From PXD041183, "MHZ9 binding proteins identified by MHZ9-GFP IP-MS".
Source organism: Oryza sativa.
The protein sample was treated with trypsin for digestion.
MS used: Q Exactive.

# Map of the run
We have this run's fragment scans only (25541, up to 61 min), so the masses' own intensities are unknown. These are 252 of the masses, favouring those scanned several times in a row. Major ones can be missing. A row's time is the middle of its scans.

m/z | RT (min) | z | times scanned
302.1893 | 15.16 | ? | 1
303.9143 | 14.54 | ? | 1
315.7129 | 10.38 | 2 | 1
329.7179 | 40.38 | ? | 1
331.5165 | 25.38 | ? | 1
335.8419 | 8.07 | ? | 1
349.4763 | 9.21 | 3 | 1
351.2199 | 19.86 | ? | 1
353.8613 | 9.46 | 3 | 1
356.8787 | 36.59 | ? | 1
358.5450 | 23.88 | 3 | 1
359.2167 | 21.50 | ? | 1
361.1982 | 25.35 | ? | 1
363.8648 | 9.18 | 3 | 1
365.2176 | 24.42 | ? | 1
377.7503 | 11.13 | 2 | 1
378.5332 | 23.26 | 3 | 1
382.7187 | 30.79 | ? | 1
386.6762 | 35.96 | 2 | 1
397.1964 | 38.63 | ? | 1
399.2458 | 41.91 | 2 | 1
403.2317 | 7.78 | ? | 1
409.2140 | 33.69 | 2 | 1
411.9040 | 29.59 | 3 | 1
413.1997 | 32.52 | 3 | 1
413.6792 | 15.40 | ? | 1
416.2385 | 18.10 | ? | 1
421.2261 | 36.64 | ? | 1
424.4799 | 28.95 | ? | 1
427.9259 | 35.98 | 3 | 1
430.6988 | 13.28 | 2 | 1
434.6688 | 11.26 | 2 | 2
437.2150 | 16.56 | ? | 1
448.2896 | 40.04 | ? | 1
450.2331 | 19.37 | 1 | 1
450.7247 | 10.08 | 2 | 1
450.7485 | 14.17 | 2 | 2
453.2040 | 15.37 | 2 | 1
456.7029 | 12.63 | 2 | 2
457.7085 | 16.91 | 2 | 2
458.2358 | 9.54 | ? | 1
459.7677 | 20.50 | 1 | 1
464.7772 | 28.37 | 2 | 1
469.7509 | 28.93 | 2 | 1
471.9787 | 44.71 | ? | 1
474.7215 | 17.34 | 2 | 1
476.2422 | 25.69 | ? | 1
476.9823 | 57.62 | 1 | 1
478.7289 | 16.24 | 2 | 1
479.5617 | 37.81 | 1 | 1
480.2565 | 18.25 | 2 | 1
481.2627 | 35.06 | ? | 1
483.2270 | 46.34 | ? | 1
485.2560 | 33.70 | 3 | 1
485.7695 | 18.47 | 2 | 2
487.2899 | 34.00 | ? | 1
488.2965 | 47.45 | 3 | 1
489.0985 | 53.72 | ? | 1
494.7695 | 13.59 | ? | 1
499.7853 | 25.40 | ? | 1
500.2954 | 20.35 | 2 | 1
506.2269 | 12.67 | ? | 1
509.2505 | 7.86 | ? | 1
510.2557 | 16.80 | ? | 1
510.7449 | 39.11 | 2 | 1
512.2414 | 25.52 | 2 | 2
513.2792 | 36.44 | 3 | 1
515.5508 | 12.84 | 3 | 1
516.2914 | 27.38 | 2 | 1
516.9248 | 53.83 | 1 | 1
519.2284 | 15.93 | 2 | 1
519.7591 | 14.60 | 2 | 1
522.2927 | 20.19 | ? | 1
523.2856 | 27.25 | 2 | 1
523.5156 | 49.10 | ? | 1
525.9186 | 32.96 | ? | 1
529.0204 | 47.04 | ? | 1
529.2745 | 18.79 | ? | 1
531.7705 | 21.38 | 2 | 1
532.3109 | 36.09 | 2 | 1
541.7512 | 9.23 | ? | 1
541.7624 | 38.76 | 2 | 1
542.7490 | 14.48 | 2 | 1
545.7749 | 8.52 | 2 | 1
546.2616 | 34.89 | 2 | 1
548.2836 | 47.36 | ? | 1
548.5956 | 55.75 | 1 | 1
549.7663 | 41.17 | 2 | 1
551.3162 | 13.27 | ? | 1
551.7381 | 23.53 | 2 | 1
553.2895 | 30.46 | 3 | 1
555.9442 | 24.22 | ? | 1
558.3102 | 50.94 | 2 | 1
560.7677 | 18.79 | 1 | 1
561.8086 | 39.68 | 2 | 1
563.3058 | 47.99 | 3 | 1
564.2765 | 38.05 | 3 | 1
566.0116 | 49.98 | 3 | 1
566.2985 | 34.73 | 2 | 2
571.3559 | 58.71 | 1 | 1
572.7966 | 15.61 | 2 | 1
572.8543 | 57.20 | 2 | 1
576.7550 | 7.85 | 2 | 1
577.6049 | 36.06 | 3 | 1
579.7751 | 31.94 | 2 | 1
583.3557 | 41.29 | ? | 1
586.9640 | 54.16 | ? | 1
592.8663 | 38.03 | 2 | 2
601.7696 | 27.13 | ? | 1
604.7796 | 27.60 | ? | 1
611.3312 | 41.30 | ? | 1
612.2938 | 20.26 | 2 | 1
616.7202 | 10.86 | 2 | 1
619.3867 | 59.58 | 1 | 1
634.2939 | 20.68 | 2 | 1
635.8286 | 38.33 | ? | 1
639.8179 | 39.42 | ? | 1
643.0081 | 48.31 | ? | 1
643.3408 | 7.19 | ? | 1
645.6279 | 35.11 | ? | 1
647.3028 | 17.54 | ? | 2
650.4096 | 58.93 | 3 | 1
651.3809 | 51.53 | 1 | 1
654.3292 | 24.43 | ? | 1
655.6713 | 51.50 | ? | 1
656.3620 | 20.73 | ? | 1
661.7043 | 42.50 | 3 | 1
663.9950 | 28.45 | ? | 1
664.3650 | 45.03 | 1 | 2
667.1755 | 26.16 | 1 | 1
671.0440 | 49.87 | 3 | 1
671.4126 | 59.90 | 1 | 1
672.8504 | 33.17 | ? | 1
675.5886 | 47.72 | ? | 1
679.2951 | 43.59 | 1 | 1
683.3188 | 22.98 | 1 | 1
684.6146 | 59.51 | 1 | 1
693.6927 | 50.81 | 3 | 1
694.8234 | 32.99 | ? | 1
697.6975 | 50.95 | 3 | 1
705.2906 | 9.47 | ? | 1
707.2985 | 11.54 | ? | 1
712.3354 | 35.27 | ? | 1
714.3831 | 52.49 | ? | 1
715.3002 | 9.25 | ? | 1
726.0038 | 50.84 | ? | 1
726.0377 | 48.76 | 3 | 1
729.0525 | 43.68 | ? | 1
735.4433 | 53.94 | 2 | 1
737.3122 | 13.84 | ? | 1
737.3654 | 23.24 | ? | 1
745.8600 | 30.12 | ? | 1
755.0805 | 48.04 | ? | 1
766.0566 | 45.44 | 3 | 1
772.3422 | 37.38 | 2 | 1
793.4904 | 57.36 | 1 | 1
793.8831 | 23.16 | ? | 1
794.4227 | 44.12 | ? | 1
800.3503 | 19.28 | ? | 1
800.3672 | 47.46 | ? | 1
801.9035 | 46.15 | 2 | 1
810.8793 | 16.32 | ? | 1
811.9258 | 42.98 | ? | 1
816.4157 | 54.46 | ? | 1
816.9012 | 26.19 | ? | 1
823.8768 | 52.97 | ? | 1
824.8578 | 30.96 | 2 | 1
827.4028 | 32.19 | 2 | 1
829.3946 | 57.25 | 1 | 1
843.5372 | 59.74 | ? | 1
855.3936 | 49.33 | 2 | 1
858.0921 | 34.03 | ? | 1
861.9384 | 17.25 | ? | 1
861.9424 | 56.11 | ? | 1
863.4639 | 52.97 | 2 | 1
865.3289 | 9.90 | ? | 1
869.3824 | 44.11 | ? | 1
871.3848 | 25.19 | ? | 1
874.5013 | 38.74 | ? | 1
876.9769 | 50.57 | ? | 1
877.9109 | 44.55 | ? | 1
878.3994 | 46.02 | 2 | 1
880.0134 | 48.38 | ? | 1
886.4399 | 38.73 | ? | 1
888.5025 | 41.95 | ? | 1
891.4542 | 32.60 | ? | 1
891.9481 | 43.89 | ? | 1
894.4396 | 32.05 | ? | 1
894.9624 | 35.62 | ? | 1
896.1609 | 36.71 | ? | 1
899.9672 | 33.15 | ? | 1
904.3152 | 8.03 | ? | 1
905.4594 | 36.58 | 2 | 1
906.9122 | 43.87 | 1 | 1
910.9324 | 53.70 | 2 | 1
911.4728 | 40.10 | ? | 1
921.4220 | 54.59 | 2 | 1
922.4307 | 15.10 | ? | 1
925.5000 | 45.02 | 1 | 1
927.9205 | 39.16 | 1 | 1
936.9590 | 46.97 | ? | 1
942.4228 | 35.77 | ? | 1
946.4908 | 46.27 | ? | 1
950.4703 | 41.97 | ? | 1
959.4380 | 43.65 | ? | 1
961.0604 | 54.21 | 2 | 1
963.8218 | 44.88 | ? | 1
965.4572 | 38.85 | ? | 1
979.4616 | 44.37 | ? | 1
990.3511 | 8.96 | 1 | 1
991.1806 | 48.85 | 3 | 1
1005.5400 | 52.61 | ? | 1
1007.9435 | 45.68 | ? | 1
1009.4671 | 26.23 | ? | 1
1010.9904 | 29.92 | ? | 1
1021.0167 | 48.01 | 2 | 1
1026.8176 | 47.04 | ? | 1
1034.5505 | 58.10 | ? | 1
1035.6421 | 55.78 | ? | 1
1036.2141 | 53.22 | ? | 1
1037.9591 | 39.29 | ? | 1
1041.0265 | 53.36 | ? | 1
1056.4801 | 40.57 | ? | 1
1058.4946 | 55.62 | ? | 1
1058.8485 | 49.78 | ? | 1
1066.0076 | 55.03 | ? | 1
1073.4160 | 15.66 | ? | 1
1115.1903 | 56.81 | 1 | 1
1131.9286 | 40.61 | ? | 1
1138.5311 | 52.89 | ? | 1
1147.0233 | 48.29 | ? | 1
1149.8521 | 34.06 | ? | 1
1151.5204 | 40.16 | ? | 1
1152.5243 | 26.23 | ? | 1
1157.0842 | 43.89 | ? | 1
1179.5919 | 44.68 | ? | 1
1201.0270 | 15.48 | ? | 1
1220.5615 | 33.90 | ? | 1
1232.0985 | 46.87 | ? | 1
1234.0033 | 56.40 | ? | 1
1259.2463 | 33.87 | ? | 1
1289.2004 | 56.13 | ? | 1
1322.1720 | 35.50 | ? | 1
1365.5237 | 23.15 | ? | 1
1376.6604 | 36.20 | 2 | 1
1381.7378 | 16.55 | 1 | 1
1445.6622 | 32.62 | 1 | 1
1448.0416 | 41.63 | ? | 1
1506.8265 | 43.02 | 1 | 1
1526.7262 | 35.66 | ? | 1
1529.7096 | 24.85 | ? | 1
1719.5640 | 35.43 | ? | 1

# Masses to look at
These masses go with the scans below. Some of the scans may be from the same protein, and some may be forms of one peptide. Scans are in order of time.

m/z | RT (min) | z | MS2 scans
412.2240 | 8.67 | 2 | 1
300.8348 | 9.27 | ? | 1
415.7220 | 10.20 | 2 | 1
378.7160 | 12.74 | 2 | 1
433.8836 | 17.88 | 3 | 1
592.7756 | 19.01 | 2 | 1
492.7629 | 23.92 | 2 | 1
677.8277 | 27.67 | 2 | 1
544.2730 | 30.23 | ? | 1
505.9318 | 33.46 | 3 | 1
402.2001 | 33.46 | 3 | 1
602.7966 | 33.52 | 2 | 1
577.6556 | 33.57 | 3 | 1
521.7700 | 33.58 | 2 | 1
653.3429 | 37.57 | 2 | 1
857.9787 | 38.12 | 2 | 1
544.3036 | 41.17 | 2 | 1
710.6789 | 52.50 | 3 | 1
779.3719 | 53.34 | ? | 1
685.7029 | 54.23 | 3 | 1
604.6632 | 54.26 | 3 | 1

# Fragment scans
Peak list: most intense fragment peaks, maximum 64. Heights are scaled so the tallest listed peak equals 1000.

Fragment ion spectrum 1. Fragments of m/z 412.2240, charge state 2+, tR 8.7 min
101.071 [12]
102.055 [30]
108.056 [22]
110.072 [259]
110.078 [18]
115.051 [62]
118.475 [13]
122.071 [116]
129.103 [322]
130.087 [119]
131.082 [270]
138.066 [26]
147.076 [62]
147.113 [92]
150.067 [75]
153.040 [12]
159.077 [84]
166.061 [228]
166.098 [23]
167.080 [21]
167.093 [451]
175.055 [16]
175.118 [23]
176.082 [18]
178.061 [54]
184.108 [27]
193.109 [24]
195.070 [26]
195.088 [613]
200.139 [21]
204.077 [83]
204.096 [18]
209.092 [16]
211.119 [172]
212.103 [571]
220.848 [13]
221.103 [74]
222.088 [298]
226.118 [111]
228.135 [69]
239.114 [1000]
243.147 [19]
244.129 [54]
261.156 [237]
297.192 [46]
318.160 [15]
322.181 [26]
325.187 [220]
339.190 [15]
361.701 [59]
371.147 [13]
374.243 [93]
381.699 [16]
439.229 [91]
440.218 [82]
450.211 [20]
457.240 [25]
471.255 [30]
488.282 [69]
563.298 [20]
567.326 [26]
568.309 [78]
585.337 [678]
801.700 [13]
What it could be:
1. THPNINK - very strong
Protein: Coatomer subunit delta-1 (Os05g0310800, Q0DJA0) (or a close relative)
What each peak is:
Imm-H: 110.072
y1-H2O: 129.103
y1-NH3: 130.087
y1: 147.113
internal-PN-CO: 184.108
internal-NI-CO: 200.139
a2: 211.119
internal-PN: 212.103
b2-H2O: 221.103
internal-NI: 228.135
b2: 239.114
y2-H2O: 243.147
y2-NH3: 244.129
y2: 261.156
b3-H2O: 318.160
internal-PNI: 325.187
y6++: 361.701
y3: 374.243
internal-PNIN: 439.229
b4: 450.211
y4-NH3: 471.255
y4: 488.282
b5: 563.298
y5-NH3: 568.309
y5: 585.337

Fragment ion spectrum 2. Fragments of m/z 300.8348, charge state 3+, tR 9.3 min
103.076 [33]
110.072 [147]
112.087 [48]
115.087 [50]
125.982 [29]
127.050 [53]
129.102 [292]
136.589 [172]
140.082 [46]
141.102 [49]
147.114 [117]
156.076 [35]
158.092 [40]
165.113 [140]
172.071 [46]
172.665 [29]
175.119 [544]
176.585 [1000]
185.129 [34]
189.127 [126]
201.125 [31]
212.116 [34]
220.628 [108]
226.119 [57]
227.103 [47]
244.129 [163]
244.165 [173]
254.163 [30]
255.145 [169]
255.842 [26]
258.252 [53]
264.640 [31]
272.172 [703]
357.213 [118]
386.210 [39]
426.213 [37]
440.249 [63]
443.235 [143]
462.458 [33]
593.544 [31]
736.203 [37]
What it could be:
1. KDITGNPR - very strong
Protein: Heat shock cognate 70 kDa protein, putative, expressed (LOC_Os11g47760, Q53NM9)
What each peak is:
Imm-R-NH3: 112.087
y2++: 136.589
y1-NH3: 158.092
internal-GN: 172.071
y1: 175.119
b4-H2O++: 220.628
b2-H2O: 226.119
b2-NH3: 227.103
b2: 244.129
y2-H2O: 254.163
y2-NH3: 255.145
y2: 272.172
b3: 357.213
y3: 386.210
y4-NH3: 426.213
b4-H2O: 440.249
y4: 443.235

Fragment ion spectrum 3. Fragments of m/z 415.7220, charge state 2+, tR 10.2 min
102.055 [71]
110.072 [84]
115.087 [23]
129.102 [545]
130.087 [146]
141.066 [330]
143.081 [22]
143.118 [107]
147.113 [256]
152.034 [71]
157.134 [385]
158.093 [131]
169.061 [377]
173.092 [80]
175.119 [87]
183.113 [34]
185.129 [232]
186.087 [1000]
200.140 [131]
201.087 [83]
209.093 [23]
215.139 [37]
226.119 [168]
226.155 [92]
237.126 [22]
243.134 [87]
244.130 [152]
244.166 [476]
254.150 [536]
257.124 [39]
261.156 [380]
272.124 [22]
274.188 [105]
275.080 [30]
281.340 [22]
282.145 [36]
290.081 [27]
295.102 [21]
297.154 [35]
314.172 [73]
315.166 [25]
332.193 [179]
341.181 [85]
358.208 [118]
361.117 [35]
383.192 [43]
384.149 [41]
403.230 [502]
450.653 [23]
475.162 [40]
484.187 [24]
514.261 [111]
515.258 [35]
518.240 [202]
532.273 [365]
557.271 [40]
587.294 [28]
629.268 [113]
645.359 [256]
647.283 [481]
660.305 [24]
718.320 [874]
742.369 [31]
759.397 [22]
What it could be:
1. ANIEAANK - very strong
Protein: DnaK-type molecular chaperone (Os02g0774300, A0A0P0VQ36)
What each peak is:
Imm-E: 102.055
y1-H2O: 129.102
y1-NH3: 130.087
y1: 147.113
a2: 158.093
b2-NH3: 169.061
b2: 186.087
y2-NH3: 244.130
internal-AAN: 257.124
y2: 261.156
internal-EAA: 272.124
b3-NH3: 282.145
internal-IEA: 314.172
y3-NH3: 315.166
y3: 332.193
y4: 403.230
y5-H2O: 514.261
y5: 532.273
y6: 645.359
y7-NH3: 742.369
y7: 759.397

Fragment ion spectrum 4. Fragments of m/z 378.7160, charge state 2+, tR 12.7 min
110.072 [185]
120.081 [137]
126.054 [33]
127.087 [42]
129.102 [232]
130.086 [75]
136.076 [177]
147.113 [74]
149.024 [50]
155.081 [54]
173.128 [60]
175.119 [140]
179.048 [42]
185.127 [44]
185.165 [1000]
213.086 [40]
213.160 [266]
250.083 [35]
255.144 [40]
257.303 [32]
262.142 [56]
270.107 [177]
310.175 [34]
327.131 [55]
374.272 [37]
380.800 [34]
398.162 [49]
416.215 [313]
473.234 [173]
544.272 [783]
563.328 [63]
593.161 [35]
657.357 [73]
What it could be:
1. VIAGPGDK - very strong
Protein: Heat shock cognate 70 kDa protein, putative, expressed (LOC_Os11g47760, Q53NM9)
What each peak is:
internal-GP-CO: 127.087
y1-H2O: 129.102
y1-NH3: 130.086
y1: 147.113
internal-GP: 155.081
internal-IA: 185.127
a2: 185.165
b2: 213.160
y2: 262.142
internal-PGD: 270.107
internal-GPGD: 327.131
y4: 416.215
y5: 473.234
y6: 544.272
y7: 657.357

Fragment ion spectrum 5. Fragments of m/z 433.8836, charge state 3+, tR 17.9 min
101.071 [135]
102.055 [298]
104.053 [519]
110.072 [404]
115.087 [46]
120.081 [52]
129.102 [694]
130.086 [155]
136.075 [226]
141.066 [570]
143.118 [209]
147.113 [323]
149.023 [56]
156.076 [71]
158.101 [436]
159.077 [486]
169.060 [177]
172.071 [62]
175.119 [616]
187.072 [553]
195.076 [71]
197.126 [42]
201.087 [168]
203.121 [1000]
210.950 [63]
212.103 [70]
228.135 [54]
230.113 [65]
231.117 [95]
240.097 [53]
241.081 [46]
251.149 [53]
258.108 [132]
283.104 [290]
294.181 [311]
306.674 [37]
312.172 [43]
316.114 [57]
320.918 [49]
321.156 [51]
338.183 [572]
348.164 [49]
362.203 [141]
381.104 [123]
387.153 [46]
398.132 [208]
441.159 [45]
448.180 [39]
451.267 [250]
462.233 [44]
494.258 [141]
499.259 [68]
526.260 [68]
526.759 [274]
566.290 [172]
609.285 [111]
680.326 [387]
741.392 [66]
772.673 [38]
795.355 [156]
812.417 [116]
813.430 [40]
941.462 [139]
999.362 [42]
What it could be:
1. MVQEAELHSQK - very strong
Protein: DnaK-type molecular chaperone (Os02g0774300, A0A0P0VQ36)
What each peak is:
Imm-Q: 101.071
Imm-E: 102.055
Imm-M: 104.053
Imm-H: 110.072
y1-H2O: 129.102
y1-NH3: 130.086
y1: 147.113
a2: 203.121
b2: 231.117
y5++: 306.674
internal-LHS: 338.183
y3: 362.203
y8-H2O++: 462.233
y4: 499.259
y9-H2O++: 526.260
y9-NH3++: 526.759
y6: 741.392
y7: 812.417
y8: 941.462

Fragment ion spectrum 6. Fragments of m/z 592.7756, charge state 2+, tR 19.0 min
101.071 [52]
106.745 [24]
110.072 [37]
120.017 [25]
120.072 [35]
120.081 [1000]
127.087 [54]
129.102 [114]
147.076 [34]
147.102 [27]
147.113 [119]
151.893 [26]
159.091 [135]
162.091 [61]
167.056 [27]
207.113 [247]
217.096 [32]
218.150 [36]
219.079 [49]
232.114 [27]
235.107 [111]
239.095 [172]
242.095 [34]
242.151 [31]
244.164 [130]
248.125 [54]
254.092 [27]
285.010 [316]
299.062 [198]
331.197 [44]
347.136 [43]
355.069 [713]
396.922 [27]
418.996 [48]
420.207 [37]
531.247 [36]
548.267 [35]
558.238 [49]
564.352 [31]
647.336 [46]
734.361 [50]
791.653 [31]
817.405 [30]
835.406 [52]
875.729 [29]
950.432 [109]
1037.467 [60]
What it could be:
1. FSDTSVQSDAK - very strong
Protein: a variant or close relative of Heat shock cognate 70 kDa protein, putative, expressed (LOC_Os11g47760, Q53NM9)
What each peak is:
Imm-Q: 101.071
Imm-F: 120.081
y1-H2O: 129.102
y1: 147.113
a2: 207.113
b2-H2O: 217.096
y2: 218.150
b2: 235.107
y4: 420.207
y5-NH3: 531.247
y5: 548.267
y6: 647.336
y7: 734.361
y8-H2O: 817.405
y8: 835.406
y9: 950.432
y10: 1037.467

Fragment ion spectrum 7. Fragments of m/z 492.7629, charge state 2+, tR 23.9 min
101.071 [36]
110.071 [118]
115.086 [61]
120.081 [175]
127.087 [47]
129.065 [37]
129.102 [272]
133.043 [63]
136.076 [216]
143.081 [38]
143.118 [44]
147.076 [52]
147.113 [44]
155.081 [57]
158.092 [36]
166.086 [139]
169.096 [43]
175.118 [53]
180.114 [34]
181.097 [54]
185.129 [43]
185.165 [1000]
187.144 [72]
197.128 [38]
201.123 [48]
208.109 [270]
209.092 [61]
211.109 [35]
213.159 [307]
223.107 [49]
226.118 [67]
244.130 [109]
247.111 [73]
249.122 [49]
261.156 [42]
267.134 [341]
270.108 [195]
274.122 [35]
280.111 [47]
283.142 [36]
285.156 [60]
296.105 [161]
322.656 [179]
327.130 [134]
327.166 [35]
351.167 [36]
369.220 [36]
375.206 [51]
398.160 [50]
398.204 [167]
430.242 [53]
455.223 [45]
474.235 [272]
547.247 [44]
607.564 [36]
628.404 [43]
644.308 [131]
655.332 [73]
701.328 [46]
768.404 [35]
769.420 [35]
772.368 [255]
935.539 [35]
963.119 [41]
Compared with scan 4, the neutral mass is about 228.09 Da heavier. Recurring here: that scan's b2. Shifted by that mass: scan 4's y1 to 375.206 (y3 here), y4 to 644.308 (y6 here), y5 to 701.328 (y7 here), y6 to 772.368 (y8 here).
What it could be:
1. VIAGPGDKPM - very strong
Protein: Heat shock cognate 70 kDa protein, putative, expressed (LOC_Os11g47760, Q53NM9)
What each peak is:
a2: 185.165
b2: 213.159
internal-AGP: 226.118
y2: 247.111
internal-PGD: 270.108
y6++: 322.656
internal-GPGD: 327.130
y7++: 351.167
y3: 375.206
internal-PGDK: 398.204
y5: 547.247
y6: 644.308
y7: 701.328
y8: 772.368

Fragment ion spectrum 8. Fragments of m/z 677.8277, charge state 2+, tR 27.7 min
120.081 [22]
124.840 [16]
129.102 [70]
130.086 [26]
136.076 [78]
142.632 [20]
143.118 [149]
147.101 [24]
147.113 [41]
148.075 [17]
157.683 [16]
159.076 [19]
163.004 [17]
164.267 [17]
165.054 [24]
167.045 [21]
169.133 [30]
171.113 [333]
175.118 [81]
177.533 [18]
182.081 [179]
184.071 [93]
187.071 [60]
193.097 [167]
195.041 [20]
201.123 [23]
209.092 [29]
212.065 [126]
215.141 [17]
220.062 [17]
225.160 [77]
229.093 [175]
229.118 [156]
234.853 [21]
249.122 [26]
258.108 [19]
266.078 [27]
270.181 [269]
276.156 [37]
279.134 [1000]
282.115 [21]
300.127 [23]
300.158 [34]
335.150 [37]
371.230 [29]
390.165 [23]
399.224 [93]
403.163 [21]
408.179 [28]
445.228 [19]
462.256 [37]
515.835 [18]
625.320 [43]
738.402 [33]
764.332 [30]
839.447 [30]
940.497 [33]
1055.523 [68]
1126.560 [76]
What it could be:
1. NNADTTIYSVEK - very strong
Protein: DnaK-type molecular chaperone (Os02g0774300, A0A0P0VQ36)
What each peak is:
y1-H2O: 129.102
y1-NH3: 130.086
Imm-Y: 136.076
y1: 147.113
b2-NH3: 212.065
b2: 229.093
y2: 276.156
b3: 300.127
y4-NH3: 445.228
y4: 462.256
y5: 625.320
y6: 738.402
y7: 839.447
y8: 940.497
y9: 1055.523
y10: 1126.560

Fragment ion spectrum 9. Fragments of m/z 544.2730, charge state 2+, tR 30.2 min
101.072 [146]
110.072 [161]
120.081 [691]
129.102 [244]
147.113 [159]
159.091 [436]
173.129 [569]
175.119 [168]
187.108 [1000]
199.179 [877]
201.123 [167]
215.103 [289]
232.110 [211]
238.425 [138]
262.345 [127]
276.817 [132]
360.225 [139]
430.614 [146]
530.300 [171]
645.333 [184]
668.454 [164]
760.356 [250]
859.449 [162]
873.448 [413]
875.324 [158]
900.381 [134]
What it could be:
1. DVLDDAGVGAR - strong
Protein: Os08g0562600 protein (Os08g0562600, Q6ZBX9)
What each peak is:
y1: 175.119
a2: 187.108
b2: 215.103
y6: 530.300
y7: 645.333
y8: 760.356
y9: 873.448

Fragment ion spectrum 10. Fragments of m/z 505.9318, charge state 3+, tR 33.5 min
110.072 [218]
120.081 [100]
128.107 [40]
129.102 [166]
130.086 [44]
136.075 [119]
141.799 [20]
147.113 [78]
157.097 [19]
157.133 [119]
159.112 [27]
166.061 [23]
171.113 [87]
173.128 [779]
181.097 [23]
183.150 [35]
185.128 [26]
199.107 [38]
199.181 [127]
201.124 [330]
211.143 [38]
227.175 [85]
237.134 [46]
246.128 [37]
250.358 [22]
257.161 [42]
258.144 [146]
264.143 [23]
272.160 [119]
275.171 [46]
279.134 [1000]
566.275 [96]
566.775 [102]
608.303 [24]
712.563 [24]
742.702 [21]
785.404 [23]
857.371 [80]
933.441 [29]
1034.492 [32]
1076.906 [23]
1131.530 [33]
What it could be:
1. SIAIPTTSHFADQK - very strong
Protein: Beta-ureidopropionase (OJ1753_E03.112, B9FX93)
What each peak is:
Imm-H: 110.072
Imm-F: 120.081
y1-H2O: 129.102
y1-NH3: 130.086
y1: 147.113
internal-IA-CO: 157.133
internal-PT-CO: 171.113
a2: 173.128
internal-PT-H2O: 181.097
internal-IP-CO: 183.150
internal-IA: 185.128
internal-PT: 199.107
b2: 201.124
internal-IP: 211.143
y2-H2O: 257.161
y2-NH3: 258.144
b3: 272.160
y2: 275.171
y10++: 566.275
y10++ iso1: 566.775
y5: 608.303
y8: 933.441
y9: 1034.492

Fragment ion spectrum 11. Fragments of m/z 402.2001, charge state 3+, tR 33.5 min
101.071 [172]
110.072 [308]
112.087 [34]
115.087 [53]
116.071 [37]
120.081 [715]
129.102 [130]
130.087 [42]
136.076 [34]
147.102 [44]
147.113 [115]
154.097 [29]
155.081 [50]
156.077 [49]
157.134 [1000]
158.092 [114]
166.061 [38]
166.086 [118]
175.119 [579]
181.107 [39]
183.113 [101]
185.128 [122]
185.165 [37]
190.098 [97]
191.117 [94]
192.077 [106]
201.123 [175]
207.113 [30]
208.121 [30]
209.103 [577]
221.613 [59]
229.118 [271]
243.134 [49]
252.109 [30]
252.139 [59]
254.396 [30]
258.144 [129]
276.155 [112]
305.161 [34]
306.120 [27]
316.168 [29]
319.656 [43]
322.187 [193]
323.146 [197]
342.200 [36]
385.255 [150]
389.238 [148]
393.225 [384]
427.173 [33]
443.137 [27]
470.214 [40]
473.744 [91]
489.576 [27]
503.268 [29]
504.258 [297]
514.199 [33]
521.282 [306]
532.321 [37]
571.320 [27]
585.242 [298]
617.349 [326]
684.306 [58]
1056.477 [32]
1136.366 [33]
What it could be:
1. AHNFDVQAFR - very strong
Protein: Beta-ureidopropionase (OJ1753_E03.112, B9FX93)
What each peak is:
Imm-Q: 101.071
Imm-H: 110.072
Imm-R-NH3: 112.087
Imm-F: 120.081
y1-NH3: 158.092
y1: 175.119
a2: 181.107
b2: 209.103
internal-HN: 252.109
y2-NH3: 305.161
b3-NH3: 306.120
y2: 322.187
b3: 323.146
y3: 393.225
b4: 470.214
y4-H2O: 503.268
y4-NH3: 504.258
y4: 521.282
b5: 585.242
b6: 684.306

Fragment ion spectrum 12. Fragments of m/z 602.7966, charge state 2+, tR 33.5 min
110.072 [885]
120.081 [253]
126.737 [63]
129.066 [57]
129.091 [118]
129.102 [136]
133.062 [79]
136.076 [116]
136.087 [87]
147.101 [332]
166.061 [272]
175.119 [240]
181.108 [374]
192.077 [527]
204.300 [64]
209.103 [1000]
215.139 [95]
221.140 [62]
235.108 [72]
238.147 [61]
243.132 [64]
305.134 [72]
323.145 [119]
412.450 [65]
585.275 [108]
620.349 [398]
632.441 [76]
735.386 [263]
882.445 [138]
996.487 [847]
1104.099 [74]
The same neutral mass as scan 11, at another charge and at about the same time. The peaks in common include that scan's b2, b3 and y1.
What it could be:
1. AHNFDVQAFR - very strong
Protein: Beta-ureidopropionase (OJ1753_E03.112, B9FX93)
What each peak is:
Imm-H: 110.072
Imm-F: 120.081
y1: 175.119
a2: 181.108
b2: 209.103
b3-H2O: 305.134
b3: 323.145
y5: 620.349
y6: 735.386
y7: 882.445
y8: 996.487

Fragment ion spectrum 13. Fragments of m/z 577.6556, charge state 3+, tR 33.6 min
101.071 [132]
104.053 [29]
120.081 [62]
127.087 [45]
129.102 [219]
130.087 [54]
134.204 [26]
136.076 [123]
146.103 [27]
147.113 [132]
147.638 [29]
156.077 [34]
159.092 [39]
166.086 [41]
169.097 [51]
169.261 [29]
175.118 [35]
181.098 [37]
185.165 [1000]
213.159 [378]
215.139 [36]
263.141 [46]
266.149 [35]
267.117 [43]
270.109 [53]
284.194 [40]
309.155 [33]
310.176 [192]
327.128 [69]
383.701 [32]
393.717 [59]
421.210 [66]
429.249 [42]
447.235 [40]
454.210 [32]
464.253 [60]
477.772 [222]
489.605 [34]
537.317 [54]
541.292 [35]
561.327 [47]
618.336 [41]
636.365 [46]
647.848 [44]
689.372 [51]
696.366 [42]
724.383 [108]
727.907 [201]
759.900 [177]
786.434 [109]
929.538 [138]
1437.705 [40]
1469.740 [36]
What it could be:
1. VIAGPGDKPM[+15.9949]IVVQYK - moderate
Protein: Heat shock cognate 70 kDa protein, putative, expressed (LOC_Os11g47760, Q53NM9), if the peptide is right
What each peak is:
Imm-Q: 101.071
Imm-M: 104.053
y1-H2O: 129.102
y1-NH3: 130.087
Imm-Y: 136.076
y1: 147.113
a2: 185.165
b2: 213.159
internal-PGD: 270.109
b3: 284.194
y2: 310.176
internal-GPGD: 327.128
y3-NH3: 421.210
y9++: 561.327
y5: 636.365
y13++: 724.383
y14-CH4SO++: 727.907
y14++: 759.900
y8-CH4SO: 929.538

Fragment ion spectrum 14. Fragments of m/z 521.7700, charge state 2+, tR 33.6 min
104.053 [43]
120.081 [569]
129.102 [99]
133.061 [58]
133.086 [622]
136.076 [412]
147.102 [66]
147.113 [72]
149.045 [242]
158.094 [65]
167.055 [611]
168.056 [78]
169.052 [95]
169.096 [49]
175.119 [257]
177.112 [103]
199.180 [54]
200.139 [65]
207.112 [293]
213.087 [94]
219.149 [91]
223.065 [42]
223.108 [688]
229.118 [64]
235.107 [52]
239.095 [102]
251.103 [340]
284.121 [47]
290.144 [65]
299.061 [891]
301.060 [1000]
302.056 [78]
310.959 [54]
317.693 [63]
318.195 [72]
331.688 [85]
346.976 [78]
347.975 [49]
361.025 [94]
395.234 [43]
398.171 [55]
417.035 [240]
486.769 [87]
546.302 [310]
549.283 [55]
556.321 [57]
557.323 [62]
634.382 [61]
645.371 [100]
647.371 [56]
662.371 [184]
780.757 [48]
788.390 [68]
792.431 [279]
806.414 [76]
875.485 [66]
What it could be:
1. SYFVGSINR - very strong
Protein: Beta-ureidopropionase (OJ1753_E03.112, B9FX93)
What each peak is:
Imm-F: 120.081
Imm-Y: 136.076
y1-NH3: 158.094
y1: 175.119
a2: 223.108
b2: 251.103
b3: 398.171
y5: 546.302
y6: 645.371
y7: 792.431

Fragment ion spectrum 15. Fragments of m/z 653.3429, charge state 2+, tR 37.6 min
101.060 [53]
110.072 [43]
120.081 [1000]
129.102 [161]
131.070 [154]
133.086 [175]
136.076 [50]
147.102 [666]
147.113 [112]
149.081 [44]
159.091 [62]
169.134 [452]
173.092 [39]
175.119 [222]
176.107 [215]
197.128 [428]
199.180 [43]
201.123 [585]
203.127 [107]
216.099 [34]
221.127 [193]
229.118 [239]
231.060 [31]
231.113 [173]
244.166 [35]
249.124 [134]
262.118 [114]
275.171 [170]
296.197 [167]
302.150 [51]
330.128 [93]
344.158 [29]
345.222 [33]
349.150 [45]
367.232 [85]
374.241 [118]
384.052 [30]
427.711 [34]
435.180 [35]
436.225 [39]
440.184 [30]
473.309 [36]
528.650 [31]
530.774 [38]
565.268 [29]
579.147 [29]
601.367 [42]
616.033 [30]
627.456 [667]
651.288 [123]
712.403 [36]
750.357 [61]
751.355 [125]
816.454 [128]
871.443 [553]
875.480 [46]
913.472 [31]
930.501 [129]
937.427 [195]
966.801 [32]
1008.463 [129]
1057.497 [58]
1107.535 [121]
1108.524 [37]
What it could be:
1. DLFNSQQVVGAK - very strong
Protein: Coatomer subunit delta-1 (Os05g0310800, Q0DJA0) (or a close relative)
What each peak is:
Imm-F: 120.081
y1-H2O: 129.102
y1: 147.113
a2: 201.123
b2: 229.118
y3: 275.171
internal-SQQ: 344.158
internal-FNS: 349.150
y4: 374.241
y5: 473.309
y10-NH3++: 530.774
y6: 601.367
y7-NH3: 712.403
y8: 816.454
y9-NH3: 913.472
y9: 930.501

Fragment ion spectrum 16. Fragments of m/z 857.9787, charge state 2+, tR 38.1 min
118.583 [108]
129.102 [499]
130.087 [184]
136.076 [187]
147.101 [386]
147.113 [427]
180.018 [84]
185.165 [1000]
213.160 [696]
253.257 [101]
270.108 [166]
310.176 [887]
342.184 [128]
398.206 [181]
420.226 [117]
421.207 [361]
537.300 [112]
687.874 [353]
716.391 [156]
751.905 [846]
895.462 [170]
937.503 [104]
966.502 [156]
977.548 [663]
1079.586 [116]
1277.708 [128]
Against scan 7, the neutral mass is about 730.43 Da heavier. The peaks in common include that scan's b2. Shifted by that mass, divided by the ion's charge: scan 7's y2 to 977.548 (y8 here), y6++ to 687.874 (y12++ here), y7++ to 716.391 (y13++ here).
What it could be:
1. VIAGPGDKPMIVVQYK - very strong
Protein: Heat shock cognate 70 kDa protein, putative, expressed (LOC_Os11g47760, Q53NM9)
What each peak is:
y1-H2O: 129.102
y1-NH3: 130.087
Imm-Y: 136.076
y1: 147.113
a2: 185.165
b2: 213.160
internal-PGD: 270.108
y2: 310.176
internal-PMI: 342.184
internal-PGDK: 398.206
y3-H2O: 420.226
y3-NH3: 421.207
y4: 537.300
y12++: 687.874
y13++: 716.391
y14++: 751.905
b10: 966.502
y8: 977.548
b11: 1079.586
b13: 1277.708

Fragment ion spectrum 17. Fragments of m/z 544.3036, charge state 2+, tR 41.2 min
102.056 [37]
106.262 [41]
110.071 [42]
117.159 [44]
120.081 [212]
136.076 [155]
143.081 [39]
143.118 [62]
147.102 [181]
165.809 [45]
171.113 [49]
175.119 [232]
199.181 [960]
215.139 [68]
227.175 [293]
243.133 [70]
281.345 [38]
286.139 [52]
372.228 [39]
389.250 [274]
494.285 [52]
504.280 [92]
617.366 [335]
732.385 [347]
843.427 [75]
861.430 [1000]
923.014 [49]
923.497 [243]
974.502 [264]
What it could be:
1. ILEDLDTLR - very strong
Protein: Coatomer subunit delta-1 (Os05g0310800, Q0DJA0) (or a close relative)
What each peak is:
Imm-E: 102.056
y1: 175.119
a2: 199.181
internal-TL: 215.139
b2: 227.175
internal-LE: 243.133
y3-NH3: 372.228
y3: 389.250
y4: 504.280
y5: 617.366
y6: 732.385
y7-H2O: 843.427
y7: 861.430
y8: 974.502

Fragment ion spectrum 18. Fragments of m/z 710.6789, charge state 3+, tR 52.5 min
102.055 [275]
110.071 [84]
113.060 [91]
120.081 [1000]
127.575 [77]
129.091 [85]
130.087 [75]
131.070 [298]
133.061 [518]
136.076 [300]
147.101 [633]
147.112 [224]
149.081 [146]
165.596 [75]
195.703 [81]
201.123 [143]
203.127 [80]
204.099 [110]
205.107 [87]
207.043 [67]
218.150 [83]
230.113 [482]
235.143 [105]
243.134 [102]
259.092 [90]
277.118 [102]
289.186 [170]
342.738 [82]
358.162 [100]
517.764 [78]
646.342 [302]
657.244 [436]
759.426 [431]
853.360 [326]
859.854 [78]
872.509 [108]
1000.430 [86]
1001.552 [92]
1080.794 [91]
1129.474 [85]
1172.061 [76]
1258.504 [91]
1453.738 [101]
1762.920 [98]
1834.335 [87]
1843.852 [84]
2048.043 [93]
What it could be:
1. TSTDHDPVFEELLDEIAAK - very strong
Protein: Uncharacterized protein (OsJ_00497, B9ET10)
What each peak is:
Imm-E: 102.055
Imm-H: 110.071
Imm-F: 120.081
y1-NH3: 130.087
y1: 147.112
y2-NH3: 201.123
y2: 218.150
internal-EL: 243.134
internal-EE: 259.092
internal-FE: 277.118
y3: 289.186
internal-LDE: 358.162
y6: 646.342
b6: 657.244
y7: 759.426
b8: 853.360
y8: 872.509
b9: 1000.430
y9: 1001.552
b10: 1129.474
b11: 1258.504

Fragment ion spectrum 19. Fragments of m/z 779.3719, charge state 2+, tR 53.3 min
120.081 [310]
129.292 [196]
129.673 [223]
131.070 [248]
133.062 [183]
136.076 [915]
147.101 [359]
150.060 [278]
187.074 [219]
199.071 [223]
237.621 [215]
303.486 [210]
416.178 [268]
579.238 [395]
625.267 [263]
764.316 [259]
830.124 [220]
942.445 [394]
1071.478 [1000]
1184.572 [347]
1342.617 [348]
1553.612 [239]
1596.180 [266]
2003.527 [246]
What it could be:
1. SQSALEGLFGDMFR - strong
Protein: Uncharacterized protein (OsJ_00497, B9ET10)
What each peak is:
Imm-F: 120.081
b2-NH3: 199.071
y5: 625.267
y8: 942.445
y9: 1071.478
y10: 1184.572

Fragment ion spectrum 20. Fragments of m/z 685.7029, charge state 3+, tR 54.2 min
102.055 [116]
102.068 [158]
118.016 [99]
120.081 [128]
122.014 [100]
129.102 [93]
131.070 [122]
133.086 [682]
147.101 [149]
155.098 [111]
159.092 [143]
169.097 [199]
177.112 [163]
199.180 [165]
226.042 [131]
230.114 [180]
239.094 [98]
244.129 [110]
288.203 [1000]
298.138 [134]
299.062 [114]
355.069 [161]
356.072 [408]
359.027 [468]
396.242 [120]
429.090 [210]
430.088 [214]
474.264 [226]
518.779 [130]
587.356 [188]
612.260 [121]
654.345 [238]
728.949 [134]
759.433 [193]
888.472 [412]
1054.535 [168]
What it could be:
1. DKIPAEVATEIETAIADLR - strong
Protein: DnaK-type molecular chaperone (Os02g0774300, A0A0P0VQ36)
What each peak is:
Imm-E: 102.055
b2: 244.129
y2: 288.203
internal-PAE: 298.138
y4: 474.264
y5: 587.356
b6: 654.345
y7: 759.433
y8: 888.472
b10: 1054.535

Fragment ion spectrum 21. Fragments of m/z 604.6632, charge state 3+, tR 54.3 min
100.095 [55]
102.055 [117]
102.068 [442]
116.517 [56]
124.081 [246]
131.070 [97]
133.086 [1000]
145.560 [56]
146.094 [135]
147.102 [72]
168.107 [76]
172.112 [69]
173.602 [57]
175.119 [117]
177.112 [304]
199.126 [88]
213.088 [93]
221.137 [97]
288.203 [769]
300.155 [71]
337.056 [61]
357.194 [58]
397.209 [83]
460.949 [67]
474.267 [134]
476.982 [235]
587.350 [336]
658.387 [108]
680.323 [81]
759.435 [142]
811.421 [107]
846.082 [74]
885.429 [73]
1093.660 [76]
Compared with scan 20, this peptide measures about 243.12 Da lighter. Recurring here: scan 20's y2, y4, y5 and y7. Shifted by that mass: scan 20's b10 to 811.421 (b8 here).
What it could be:
1. IPAEVATEIETAIADLR - strong
Protein: DnaK-type molecular chaperone (Os02g0774300, A0A0P0VQ36)
What each peak is:
Imm-E: 102.055
y1: 175.119
y2: 288.203
internal-AEV: 300.155
internal-PAEV: 397.209
y4: 474.267
y5: 587.350
y6: 658.387
y7: 759.435
b8: 811.421

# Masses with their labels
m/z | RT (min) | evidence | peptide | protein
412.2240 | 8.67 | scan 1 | THPNINK | Os05g0310800 (or a close relative)
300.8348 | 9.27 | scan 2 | KDITGNPR | Heat shock cognate 70 kDa protein, putative, expressed (Q53NM9)
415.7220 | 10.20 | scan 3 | ANIEAANK | DnaK-type molecular chaperone (A0A0P0VQ36)
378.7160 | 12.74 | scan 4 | VIAGPGDK | Heat shock cognate 70 kDa protein, putative, expressed (Q53NM9)
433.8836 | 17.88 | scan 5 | MVQEAELHSQK | DnaK-type molecular chaperone (A0A0P0VQ36)
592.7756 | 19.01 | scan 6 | FSDTSVQSDAK | a variant or close relative of Heat shock cognate 70 kDa protein, putative, expressed (Q53NM9)
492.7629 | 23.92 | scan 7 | VIAGPGDKPM | Heat shock cognate 70 kDa protein, putative, expressed (Q53NM9)
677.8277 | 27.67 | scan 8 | NNADTTIYSVEK | DnaK-type molecular chaperone (A0A0P0VQ36)
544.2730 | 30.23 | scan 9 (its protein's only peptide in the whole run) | DVLDDAGVGAR | Os08g0562600 protein (Q6ZBX9) (rests on one peptide)
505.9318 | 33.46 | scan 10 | SIAIPTTSHFADQK | Beta-ureidopropionase (B9FX93)
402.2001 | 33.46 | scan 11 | AHNFDVQAFR | Beta-ureidopropionase (B9FX93)
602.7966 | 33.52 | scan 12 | AHNFDVQAFR | Beta-ureidopropionase (B9FX93)
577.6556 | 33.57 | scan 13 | VIAGPGDKPM[+15.9949]IVVQYK (uncertain) | Heat shock cognate 70 kDa protein, putative, expressed (Q53NM9), if the peptide is right
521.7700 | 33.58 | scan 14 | SYFVGSINR | Beta-ureidopropionase (B9FX93)
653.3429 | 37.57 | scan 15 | DLFNSQQVVGAK | Os05g0310800 (or a close relative)
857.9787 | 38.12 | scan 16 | VIAGPGDKPMIVVQYK | Heat shock cognate 70 kDa protein, putative, expressed (Q53NM9)
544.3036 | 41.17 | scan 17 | ILEDLDTLR | Os05g0310800 (or a close relative)
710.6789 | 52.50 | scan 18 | TSTDHDPVFEELLDEIAAK | Uncharacterized protein (B9ET10)
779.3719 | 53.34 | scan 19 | SQSALEGLFGDMFR | Uncharacterized protein (B9ET10)
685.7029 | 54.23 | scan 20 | DKIPAEVATEIETAIADLR | DnaK-type molecular chaperone (A0A0P0VQ36)
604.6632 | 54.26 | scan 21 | IPAEVATEIETAIADLR | DnaK-type molecular chaperone (A0A0P0VQ36)

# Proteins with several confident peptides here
- Scans 1, 15 and 17: 3 peptides of Coatomer subunit delta-1 (Os05g0310800, Q0DJA0). These scans cover residues 76-84 and 341-359 of its 524 residues. Each could also come from a close relative.
- Scans 2, 4, 6, 7 and 16: 5 peptides of Heat shock cognate 70 kDa protein, putative, expressed (LOC_Os11g47760, Q53NM9) or of its close relatives. Scan 13 may belong here too.
- Scans 3, 5, 8, 20 and 21: 5 peptides of DnaK-type molecular chaperone (Os02g0774300, A0A0P0VQ36). These scans cover residues 560-570, 582-593, 600-618 and 631-638 of its 679 residues.
- Scans 10, 11, 12 and 14: 3 peptides of Beta-ureidopropionase (OJ1753_E03.112, B9FX93). These scans cover residues 73-82, 104-117 and 302-310 of its 413 residues.
- Scans 18 and 19: 2 peptides of Uncharacterized protein (OsJ_00497, B9ET10). These scans cover residues 292-310 and 316-329 of its 330 residues.